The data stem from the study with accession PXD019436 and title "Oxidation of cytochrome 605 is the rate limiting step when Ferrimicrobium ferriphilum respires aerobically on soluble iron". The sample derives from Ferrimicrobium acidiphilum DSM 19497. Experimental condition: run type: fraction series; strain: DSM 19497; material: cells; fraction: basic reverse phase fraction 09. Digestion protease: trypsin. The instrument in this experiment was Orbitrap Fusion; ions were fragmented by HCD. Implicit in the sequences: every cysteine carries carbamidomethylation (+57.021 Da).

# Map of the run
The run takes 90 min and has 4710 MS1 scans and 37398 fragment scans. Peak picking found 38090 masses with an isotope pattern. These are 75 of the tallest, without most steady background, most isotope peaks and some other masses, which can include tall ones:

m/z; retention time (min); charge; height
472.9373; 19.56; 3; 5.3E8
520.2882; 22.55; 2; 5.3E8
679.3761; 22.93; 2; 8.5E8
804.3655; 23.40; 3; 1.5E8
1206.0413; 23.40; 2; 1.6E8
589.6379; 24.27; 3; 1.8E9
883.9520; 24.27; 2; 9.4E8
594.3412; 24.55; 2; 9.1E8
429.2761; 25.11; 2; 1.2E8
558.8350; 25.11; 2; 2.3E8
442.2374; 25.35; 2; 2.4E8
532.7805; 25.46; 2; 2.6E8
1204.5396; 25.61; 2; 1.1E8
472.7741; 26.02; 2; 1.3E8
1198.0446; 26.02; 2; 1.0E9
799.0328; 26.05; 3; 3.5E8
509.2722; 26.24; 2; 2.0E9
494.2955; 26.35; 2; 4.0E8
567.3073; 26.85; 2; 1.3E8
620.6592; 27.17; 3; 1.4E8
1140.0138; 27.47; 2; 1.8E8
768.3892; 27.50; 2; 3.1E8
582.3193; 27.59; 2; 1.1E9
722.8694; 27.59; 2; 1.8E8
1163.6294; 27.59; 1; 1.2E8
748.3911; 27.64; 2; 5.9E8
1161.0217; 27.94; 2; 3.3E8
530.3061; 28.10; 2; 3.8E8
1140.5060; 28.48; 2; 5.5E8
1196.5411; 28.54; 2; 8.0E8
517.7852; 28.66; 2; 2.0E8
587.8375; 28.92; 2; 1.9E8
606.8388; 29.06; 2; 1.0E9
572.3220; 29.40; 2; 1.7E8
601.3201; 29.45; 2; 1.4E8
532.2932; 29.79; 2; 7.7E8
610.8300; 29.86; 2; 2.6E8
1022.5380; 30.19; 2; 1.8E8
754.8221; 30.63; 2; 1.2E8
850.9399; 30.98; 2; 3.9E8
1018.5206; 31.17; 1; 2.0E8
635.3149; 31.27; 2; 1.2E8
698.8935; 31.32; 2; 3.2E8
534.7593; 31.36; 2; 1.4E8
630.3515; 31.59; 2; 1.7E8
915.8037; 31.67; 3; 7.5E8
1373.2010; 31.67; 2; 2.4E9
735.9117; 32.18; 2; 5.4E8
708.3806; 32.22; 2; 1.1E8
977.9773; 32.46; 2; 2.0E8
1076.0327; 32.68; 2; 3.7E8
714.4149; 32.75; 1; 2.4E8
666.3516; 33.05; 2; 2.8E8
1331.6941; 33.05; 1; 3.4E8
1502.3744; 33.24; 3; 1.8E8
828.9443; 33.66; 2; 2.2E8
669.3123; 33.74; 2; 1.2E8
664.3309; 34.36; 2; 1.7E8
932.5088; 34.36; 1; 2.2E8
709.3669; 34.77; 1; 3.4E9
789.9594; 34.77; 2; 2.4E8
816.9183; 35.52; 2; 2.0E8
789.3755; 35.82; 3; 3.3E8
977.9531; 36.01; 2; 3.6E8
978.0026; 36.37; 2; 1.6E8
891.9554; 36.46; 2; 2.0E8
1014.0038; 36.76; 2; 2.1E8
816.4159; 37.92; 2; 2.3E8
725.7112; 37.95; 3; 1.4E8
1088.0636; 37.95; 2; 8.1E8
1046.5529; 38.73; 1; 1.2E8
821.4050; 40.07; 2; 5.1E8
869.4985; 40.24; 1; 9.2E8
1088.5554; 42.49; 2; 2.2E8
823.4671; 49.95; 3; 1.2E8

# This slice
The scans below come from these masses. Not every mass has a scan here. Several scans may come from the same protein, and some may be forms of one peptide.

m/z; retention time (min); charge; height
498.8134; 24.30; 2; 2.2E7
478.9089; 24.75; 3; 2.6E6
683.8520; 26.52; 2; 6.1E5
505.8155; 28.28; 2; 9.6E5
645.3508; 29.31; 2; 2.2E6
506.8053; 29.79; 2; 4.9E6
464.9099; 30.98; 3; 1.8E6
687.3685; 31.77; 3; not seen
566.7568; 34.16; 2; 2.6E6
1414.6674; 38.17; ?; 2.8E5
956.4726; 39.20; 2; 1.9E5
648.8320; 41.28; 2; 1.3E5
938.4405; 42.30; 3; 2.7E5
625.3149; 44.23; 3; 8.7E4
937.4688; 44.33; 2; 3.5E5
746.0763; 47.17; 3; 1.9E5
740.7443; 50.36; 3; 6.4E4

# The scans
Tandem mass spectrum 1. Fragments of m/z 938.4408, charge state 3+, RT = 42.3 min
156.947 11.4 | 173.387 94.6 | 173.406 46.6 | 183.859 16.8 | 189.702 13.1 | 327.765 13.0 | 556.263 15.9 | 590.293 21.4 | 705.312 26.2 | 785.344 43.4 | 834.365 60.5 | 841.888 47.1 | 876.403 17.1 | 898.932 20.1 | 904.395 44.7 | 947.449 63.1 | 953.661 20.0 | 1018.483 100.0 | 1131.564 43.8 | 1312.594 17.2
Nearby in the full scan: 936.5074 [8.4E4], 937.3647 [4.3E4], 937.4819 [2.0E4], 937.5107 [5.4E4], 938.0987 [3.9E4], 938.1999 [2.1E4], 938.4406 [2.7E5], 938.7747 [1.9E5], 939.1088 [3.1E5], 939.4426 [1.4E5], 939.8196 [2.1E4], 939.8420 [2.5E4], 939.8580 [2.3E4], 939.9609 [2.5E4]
Proposed peptides:
1) EHFAAYGQPYFEELIALEDAQSQ[Deamidated]R (prob. 50%)
2) EHFAAYGQPYFEELIALEDAQ[Deamidated]SQR (prob. 40%)
Same sequence; the site is what is uncertain.
Interpreted peaks (top candidate): 556.263 (b5), 590.293 (y5), 705.312 (y6), 785.344 (b13++), 834.365 (y7), 841.888 (b14++), 876.403 (a8), 904.395 (b8), 947.449 (y8), 1018.483 (y9), 1131.564 (y10)

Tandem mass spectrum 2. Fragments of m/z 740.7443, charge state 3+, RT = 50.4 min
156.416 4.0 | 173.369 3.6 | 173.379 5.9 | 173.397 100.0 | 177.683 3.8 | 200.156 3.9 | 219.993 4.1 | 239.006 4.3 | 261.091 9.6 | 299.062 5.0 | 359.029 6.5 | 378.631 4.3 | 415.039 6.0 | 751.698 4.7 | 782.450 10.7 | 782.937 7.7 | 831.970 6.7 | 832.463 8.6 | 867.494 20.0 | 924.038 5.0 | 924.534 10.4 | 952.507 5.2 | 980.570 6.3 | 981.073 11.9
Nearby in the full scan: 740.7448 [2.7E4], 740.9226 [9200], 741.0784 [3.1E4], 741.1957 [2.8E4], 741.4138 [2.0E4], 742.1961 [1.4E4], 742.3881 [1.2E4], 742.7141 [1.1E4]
Proposed peptides:
1) MELLAVLQALVSHQGDLNIR (prob. 90%)
Interpreted peaks: 261.091 (b2), 782.450 (y14++), 831.970 (y15++), 867.494 (y16++), 924.038 (y17++), 924.534 (y17++ 13C), 952.507 (y8), 980.570 (y18++), 981.073 (y18++ 13C)

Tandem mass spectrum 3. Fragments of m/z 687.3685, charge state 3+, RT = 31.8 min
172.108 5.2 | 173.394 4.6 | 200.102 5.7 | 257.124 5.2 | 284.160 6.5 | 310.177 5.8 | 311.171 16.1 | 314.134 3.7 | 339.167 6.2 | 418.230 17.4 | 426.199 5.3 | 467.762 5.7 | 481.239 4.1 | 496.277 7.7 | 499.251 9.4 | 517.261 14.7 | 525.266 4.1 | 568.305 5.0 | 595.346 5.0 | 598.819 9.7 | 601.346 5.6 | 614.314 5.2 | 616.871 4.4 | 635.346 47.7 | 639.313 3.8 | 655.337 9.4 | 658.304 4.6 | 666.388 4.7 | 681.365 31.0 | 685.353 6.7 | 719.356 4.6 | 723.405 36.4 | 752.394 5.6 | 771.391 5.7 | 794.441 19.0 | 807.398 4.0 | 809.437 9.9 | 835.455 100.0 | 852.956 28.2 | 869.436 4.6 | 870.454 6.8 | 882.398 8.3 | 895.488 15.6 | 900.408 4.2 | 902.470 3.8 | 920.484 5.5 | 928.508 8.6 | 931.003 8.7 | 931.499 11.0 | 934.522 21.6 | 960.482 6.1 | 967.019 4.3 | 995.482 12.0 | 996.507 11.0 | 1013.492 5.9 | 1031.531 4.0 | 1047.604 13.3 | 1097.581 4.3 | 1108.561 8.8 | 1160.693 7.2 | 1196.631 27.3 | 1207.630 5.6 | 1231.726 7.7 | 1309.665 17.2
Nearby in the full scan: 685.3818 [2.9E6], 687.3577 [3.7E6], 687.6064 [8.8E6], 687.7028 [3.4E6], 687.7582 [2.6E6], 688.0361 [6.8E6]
Proposed peptides:
1) QAGVSGDDVALLVPHQANLR (prob. 99%)
Interpreted peaks: 172.108 (a2), 200.102 (b2), 257.124 (b3), 339.167 (b4-NH3), 418.230 (y7++), 426.199 (b5-NH3), 467.762 (y8++), 601.346 (y5), 681.365 (parent-H2O+++), 723.405 (y13++), 809.437 (y15++), 835.455 (y7), 852.956 (y16++), 882.398 (b10-H2O), 900.408 (b10), 931.003 (y18++), 931.499 (y18++ 13C), 934.522 (y8), 995.482 (b11-H2O), 1013.492 (b11), 1047.604 (y9), 1108.561 (b12-H2O), 1160.693 (y10), 1207.630 (b13-H2O), 1231.726 (y11)

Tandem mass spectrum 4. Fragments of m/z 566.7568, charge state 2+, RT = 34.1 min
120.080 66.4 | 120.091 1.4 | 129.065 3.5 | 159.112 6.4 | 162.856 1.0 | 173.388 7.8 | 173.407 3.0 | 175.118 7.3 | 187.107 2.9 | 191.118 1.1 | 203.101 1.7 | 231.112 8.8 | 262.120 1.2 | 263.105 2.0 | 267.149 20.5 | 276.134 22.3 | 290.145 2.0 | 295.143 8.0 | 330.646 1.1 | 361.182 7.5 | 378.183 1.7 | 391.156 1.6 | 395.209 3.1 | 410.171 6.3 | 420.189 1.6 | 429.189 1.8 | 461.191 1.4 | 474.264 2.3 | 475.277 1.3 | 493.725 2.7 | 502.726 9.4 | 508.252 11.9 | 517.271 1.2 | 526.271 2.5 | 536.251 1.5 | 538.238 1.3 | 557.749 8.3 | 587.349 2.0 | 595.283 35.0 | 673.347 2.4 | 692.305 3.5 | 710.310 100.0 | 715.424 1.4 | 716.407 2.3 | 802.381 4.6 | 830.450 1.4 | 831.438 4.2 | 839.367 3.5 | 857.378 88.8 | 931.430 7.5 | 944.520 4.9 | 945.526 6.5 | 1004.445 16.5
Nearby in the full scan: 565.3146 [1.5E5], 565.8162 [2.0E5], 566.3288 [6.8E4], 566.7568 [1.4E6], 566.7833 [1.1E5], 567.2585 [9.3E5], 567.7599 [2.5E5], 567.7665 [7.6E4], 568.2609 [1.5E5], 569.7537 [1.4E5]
Proposed peptides:
1) GAFFDSFADR (prob. 99%)
Interpreted peaks: 120.080 (imm F), 129.065 (b2), 175.118 (y1), 267.149 (internal FF-CO), 276.134 (b3), 290.145 (y2), 295.143 (internal FF), 361.182 (y3), 410.171 (internal FFD), 420.189 (y7-H2O++), 429.189 (y7++), 493.725 (y8-H2O++), 502.726 (y8++), 508.252 (y4), 557.749 (parent-H2O++), 595.283 (y5), 692.305 (y6-H2O), 710.310 (y6), 839.367 (y7-H2O), 857.378 (y7), 1004.445 (y8)

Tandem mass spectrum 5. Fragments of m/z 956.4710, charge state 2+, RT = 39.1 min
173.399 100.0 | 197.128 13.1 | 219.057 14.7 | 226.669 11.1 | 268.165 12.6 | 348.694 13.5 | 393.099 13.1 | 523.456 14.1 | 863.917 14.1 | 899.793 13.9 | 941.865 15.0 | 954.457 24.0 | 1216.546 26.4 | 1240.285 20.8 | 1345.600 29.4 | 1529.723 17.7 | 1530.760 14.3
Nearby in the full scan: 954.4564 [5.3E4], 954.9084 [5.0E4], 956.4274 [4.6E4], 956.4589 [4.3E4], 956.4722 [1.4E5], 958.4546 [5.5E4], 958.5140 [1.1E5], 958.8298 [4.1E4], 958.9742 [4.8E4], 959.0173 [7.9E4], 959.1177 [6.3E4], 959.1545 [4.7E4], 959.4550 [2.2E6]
Proposed peptides:
1) SVPVAIEDFDLSTAYER (prob. 90%)
Interpreted peaks: 268.165 (internal PVA), 954.457 (y8), 1216.546 (y10), 1345.600 (y11), 1529.723 (y13)

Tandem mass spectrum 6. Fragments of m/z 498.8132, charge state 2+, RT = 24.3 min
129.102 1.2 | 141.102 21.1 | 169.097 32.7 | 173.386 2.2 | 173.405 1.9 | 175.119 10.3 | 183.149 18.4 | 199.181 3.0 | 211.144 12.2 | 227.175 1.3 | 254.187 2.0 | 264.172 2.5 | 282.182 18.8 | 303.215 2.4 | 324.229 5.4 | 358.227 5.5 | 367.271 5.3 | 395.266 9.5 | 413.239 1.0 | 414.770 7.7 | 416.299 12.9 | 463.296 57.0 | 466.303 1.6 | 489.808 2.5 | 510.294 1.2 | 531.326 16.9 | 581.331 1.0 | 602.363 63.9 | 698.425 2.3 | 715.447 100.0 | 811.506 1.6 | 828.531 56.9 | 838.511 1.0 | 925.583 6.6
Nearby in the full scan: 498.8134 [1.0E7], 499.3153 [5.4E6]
Proposed peptides:
1) APILADLKR (prob. 99%)
Interpreted peaks: 141.102 (a2), 169.097 (b2), 175.119 (y1), 183.149 (internal PI-CO), 199.181 (internal IL-CO), 211.144 (internal PI), 227.175 (internal IL), 254.187 (a3), 264.172 (b3-H2O), 282.182 (b3), 303.215 (y2), 324.229 (internal PIL), 358.227 (y6++), 367.271 (a4), 395.266 (b4), 413.239 (internal ILAD), 414.770 (y7++), 416.299 (y3), 463.296 (y8++), 466.303 (b5), 489.808 (parent-H2O++), 510.294 (internal PILAD), 531.326 (y4), 581.331 (b6), 602.363 (y5), 698.425 (y6-NH3), 715.447 (y6), 811.506 (y7-NH3), 828.531 (y7), 925.583 (y8)

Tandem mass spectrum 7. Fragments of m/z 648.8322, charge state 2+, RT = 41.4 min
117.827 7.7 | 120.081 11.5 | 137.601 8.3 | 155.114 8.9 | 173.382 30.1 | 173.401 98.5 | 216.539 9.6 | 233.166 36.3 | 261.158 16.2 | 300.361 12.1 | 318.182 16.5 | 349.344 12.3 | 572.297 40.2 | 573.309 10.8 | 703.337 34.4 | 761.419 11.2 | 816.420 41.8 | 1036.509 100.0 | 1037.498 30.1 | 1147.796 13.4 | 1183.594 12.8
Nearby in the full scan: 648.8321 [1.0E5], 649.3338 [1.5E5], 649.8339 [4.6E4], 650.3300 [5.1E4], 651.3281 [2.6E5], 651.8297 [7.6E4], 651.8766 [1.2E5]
Proposed peptides:
1) LFGYLMPNWR (prob. 99%)
Interpreted peaks: 120.081 (imm F), 233.166 (a2), 261.158 (b2), 318.182 (b3), 572.297 (y4), 703.337 (y5), 816.420 (y6), 1036.509 (y8)

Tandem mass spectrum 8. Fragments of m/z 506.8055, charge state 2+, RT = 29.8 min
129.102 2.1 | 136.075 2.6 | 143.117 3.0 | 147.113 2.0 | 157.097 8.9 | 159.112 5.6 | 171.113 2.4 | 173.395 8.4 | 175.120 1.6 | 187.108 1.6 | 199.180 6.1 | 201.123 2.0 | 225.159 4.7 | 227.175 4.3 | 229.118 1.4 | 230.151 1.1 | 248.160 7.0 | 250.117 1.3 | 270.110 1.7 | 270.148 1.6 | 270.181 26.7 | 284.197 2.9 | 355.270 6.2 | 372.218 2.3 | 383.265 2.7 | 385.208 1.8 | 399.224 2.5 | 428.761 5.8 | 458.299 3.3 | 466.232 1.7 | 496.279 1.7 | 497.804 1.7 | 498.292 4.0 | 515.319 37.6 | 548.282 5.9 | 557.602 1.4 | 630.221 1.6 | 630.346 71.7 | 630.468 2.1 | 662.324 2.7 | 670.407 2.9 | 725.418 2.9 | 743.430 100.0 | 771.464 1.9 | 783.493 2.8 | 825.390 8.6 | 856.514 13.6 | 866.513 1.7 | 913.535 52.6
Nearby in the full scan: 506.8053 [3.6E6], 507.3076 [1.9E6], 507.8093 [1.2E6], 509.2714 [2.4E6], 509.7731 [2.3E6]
Proposed peptides:
1) VGILDGPITK (prob. 99%)
Interpreted peaks: 129.102 (a2), 143.117 (internal GI-CO), 147.113 (y1), 157.097 (b2), 171.113 (internal GI), 199.180 (internal IL-CO), 201.123 (internal LD-CO), 227.175 (internal IL), 229.118 (internal LD), 230.151 (y2-H2O), 248.160 (y2), 270.110 (internal DGP), 270.181 (b3), 284.197 (internal GIL), 355.270 (a4), 372.218 (y7++), 383.265 (b4), 399.224 (internal GILD), 428.761 (y8++), 458.299 (y4), 497.804 (parent-H2O++), 498.292 (b5), 515.319 (y5), 630.346 (y6), 725.418 (y7-H2O), 743.430 (y7), 856.514 (y8), 913.535 (y9)

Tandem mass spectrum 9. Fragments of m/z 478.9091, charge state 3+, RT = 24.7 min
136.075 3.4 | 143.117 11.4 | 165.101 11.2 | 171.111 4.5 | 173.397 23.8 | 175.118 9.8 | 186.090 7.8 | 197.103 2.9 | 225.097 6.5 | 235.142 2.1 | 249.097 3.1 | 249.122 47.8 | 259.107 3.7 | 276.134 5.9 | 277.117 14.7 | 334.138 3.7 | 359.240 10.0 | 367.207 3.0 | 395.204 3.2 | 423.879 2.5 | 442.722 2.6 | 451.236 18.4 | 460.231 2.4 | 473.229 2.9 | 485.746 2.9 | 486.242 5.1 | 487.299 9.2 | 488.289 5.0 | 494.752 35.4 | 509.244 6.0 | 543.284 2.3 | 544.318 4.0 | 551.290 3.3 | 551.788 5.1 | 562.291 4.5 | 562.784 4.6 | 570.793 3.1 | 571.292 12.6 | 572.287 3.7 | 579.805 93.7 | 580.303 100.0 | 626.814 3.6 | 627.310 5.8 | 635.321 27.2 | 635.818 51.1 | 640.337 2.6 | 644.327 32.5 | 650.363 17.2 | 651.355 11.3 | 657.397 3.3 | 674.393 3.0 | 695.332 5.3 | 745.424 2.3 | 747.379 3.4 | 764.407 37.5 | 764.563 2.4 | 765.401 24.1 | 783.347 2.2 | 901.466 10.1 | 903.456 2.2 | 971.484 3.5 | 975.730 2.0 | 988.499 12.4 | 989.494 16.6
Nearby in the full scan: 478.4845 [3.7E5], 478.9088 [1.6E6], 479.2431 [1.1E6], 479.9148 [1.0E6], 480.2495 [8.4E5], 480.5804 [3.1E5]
Proposed peptides:
1) FQ[Deamidated]GISHNYQALR (prob. 98%)
Interpreted peaks: 136.075 (imm Y), 143.117 (internal GI-CO), 171.111 (internal GI), 175.118 (y1), 197.103 (internal SH-CO), 225.097 (internal SH), 249.122 (a2), 259.107 (b2-H2O), 277.117 (b2), 334.138 (b3), 359.240 (y3), 395.204 (internal GISH), 442.722 (y7-NH3++), 451.236 (y7++), 473.229 (parent-NH3+++), 485.746 (y8-H2O++), 486.242 (y8-NH3++), 487.299 (y4), 494.752 (y8++), 551.290 (y9++), 570.793 (y10-H2O++), 571.292 (y10-NH3++), 579.805 (y10++), 580.303 (y10++ 13C), 635.321 (y11-H2O++), 635.818 (y11-NH3++), 644.327 (y11++), 650.363 (y5), 747.379 (y6-NH3), 764.407 (y6), 901.466 (y7), 988.499 (y8)

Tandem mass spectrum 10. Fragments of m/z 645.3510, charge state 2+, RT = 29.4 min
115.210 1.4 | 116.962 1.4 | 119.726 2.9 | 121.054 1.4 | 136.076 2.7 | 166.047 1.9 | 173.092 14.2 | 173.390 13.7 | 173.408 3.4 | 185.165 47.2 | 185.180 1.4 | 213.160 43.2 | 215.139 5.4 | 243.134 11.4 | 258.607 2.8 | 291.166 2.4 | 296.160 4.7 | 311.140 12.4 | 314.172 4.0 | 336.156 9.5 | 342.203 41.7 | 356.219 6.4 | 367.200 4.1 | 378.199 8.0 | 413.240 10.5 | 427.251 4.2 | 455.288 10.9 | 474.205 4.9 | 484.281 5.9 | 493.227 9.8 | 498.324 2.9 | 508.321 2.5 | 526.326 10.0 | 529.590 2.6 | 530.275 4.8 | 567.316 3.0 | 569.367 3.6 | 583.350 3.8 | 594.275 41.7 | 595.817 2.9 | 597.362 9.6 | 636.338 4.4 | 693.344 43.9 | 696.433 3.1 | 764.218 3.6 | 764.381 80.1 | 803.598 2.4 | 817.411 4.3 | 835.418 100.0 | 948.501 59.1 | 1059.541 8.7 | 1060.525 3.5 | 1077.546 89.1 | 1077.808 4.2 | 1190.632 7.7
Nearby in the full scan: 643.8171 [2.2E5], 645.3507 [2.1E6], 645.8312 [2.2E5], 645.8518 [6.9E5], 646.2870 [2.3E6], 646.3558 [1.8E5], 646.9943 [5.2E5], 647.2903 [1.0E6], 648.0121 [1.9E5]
Proposed peptides:
1) VLELAAVTDSSGK (prob. 99%)
Interpreted peaks: 185.165 (a2), 213.160 (b2), 215.139 (internal LE-CO), 243.134 (internal LE), 291.166 (y3), 296.160 (internal ELA-H2O), 314.172 (internal ELA), 342.203 (b3), 356.219 (internal LEL), 378.199 (y4), 455.288 (b4), 493.227 (y5), 526.326 (b5), 530.275 (y11-H2O++), 569.367 (a6), 594.275 (y6), 595.817 (y12++), 597.362 (b6), 693.344 (y7), 696.433 (b7), 764.381 (y8), 817.411 (y9-H2O), 835.418 (y9), 948.501 (y10), 1059.541 (y11-H2O), 1060.525 (y11-NH3), 1077.546 (y11), 1190.632 (y12)

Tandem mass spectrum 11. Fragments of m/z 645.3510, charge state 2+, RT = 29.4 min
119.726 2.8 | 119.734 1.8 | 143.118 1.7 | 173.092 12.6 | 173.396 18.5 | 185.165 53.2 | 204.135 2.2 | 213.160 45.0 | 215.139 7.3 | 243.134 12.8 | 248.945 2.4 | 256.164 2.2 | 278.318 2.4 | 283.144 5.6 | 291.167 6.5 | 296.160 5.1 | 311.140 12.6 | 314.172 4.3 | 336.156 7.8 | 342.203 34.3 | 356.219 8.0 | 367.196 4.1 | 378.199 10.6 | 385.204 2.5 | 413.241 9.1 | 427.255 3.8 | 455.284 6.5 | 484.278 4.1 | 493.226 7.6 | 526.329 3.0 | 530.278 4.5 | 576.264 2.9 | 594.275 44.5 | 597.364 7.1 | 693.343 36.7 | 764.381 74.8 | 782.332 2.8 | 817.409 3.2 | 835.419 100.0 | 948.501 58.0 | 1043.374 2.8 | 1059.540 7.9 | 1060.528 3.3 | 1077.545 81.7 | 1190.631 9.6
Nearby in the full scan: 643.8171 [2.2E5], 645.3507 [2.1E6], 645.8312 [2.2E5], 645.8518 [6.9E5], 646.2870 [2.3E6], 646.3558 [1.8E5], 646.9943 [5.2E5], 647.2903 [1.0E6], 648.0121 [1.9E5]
The same precursor as scan 10 and at about the same time. The peaks in common include that scan's y5, y6, y7, y8, y9, y10, y11 and y12.
Proposed peptides:
1) VLELAAVTDSSGK (prob. 99%)
Interpreted peaks: 185.165 (a2), 204.135 (y2), 213.160 (b2), 215.139 (internal LE-CO), 243.134 (internal LE), 291.167 (y3), 296.160 (internal ELA-H2O), 314.172 (internal ELA), 342.203 (b3), 356.219 (internal LEL), 378.199 (y4), 427.255 (internal LELA), 455.284 (b4), 493.226 (y5), 526.329 (b5), 576.264 (y6-H2O), 594.275 (y6), 597.364 (b6), 693.343 (y7), 764.381 (y8), 817.409 (y9-H2O), 835.419 (y9), 948.501 (y10), 1059.540 (y11-H2O), 1060.528 (y11-NH3), 1077.545 (y11), 1190.631 (y12)

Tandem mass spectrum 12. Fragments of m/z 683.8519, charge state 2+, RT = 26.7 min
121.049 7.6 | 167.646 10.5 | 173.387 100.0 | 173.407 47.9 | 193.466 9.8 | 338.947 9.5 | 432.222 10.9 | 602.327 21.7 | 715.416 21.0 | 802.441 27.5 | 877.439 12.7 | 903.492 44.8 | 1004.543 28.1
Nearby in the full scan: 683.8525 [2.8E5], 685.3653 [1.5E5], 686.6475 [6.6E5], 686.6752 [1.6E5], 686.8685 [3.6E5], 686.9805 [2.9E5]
Proposed peptides:
1) FGGTTTSLAVEAGR (prob. 90%)
Interpreted peaks: 432.222 (y4), 602.327 (y6), 715.416 (y7), 802.441 (y8), 903.492 (y9), 1004.543 (y10)

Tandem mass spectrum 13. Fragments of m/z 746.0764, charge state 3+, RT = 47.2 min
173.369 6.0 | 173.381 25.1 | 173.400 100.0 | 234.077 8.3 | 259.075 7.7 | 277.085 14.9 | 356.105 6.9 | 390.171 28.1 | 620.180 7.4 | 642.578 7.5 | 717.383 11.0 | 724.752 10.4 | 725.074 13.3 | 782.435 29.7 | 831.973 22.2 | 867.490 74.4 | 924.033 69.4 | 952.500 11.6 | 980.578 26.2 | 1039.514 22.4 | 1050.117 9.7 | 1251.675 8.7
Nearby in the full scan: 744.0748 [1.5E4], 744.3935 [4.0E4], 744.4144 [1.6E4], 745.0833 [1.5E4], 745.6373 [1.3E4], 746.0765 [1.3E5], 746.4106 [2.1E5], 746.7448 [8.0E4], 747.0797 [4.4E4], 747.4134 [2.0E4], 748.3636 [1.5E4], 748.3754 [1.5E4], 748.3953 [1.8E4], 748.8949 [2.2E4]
Against scan 2, this peptide measures about 16.00 Da heavier. Recurring here: scan 2's y8, y14++, y15++, y16++, y17++ and y18++. Shifted by that mass: scan 2's b2 to 277.085.
Proposed peptides:
1) M[Oxidation]ELLAVLQALVSHQGDLNIR (prob. 90%)
Interpreted peaks: 259.075 (b2-H2O), 277.085 (b2), 390.171 (b3), 717.383 (y13-NH3++), 782.435 (y14++), 831.973 (y15++), 867.490 (y16++), 924.033 (y17++), 952.500 (y8), 980.578 (y18++), 1251.675 (y11)

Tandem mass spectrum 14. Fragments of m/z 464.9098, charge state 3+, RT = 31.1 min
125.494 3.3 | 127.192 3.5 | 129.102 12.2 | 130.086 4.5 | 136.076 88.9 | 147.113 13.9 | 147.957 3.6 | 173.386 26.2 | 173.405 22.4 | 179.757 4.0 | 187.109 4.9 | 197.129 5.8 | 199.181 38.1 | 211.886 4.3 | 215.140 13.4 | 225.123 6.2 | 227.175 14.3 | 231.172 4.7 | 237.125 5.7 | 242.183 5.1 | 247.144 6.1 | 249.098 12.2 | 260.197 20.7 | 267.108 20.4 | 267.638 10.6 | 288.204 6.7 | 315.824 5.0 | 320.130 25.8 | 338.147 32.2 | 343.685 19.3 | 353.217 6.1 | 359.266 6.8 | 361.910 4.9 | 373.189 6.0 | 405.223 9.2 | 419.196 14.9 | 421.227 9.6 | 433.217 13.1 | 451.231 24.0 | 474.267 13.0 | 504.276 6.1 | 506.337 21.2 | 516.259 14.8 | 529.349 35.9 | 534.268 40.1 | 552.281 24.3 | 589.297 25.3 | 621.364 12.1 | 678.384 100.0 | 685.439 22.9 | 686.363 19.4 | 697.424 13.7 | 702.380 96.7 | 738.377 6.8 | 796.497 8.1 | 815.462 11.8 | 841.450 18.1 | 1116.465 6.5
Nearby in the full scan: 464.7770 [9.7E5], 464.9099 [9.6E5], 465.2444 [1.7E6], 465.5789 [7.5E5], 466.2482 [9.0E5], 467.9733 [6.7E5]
Proposed peptides:
1) EHAITYGDFVLK (prob. 99%)
Interpreted peaks: 129.102 (y1-H2O), 130.086 (y1-NH3), 136.076 (imm Y), 147.113 (y1), 197.129 (internal IT-H2O), 215.140 (internal IT), 247.144 (internal FV), 249.098 (b2-H2O), 260.197 (y2), 267.108 (b2), 267.638 (b5-H2O++), 338.147 (b3), 359.266 (y3), 419.196 (internal GDFV), 421.227 (y7++), 433.217 (b4-H2O), 451.231 (b4), 506.337 (y4), 534.268 (b5-H2O), 552.281 (b5), 621.364 (y5), 678.384 (y6), 841.450 (y7)

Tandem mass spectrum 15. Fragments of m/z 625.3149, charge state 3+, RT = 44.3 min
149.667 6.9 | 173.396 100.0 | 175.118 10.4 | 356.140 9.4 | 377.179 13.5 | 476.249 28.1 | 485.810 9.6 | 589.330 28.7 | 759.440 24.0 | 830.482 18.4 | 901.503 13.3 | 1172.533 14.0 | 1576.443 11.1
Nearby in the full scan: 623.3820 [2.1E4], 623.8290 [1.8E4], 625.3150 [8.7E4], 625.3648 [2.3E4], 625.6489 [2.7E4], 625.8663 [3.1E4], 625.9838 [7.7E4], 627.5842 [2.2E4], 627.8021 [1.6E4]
Proposed peptides:
1) SDAAWAELEAAGLLVSDR (prob. 90%)
Interpreted peaks: 175.118 (y1), 377.179 (y3), 476.249 (y4), 589.330 (y5), 759.440 (y7), 830.482 (y8), 901.503 (y9), 1172.533 (b12)

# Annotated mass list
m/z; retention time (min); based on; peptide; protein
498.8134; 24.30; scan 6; APILADLKR; Uncharacterized protein (A0A0D8FWZ2)
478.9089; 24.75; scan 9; FQ[Deamidated]GISHNYQALR; Uncharacterized protein (A0A0D8FWZ2)
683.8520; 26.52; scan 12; FGGTTTSLAVEAGR; fabH
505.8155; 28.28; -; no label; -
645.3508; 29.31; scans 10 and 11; VLELAAVTDSSGK; rapA
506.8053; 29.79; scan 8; VGILDGPITK; rapA
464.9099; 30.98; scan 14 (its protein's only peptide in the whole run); EHAITYGDFVLK; pyrE (rests on one peptide)
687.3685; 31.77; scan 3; QAGVSGDDVALLVPHQANLR; fabH
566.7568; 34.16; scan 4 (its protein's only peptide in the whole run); GAFFDSFADR; pgsA1 (rests on one peptide)
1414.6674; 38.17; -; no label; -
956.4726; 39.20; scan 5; SVPVAIEDFDLSTAYER; fmt
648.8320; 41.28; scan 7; LFGYLMPNWR; rapA
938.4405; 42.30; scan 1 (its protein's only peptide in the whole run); EHFAAYGQPYFEELIALEDAQSQ[Deamidated]R (site uncertain); Galactose-1-phosphate uridylyltransferase (A0A0D8FYY5) (rests on one peptide)
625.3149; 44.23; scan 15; SDAAWAELEAAGLLVSDR; rapA
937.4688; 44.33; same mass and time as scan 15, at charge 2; SDAAWAELEAAGLLVSDR; rapA
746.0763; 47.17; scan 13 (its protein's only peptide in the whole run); M[Oxidation]ELLAVLQALVSHQGDLNIR; rnhA (rests on one peptide)
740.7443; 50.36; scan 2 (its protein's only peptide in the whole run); MELLAVLQALVSHQGDLNIR; rnhA (rests on one peptide)

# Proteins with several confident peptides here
- Scans 3 and 12: 2 peptides of Beta-ketoacyl-[acyl-carrier-protein] synthase III (fabH, A0A0D8FRN1). These scans cover residues 44-57 and 217-236 of its 307 residues.
- Scans 6 and 9: 2 peptides of Uncharacterized protein (FEAC_06070, A0A0D8FWZ2). These scans cover residues 97-105 and 128-139 of its 153 residues.
- Scans 7, 8, 10, 11 and 15: 4 peptides of RNA polymerase-associated protein RapA (rapA, A0A0D8FVN3). These scans cover residues 23-32, 35-52, 142-151 and 810-822 of its 1333 residues.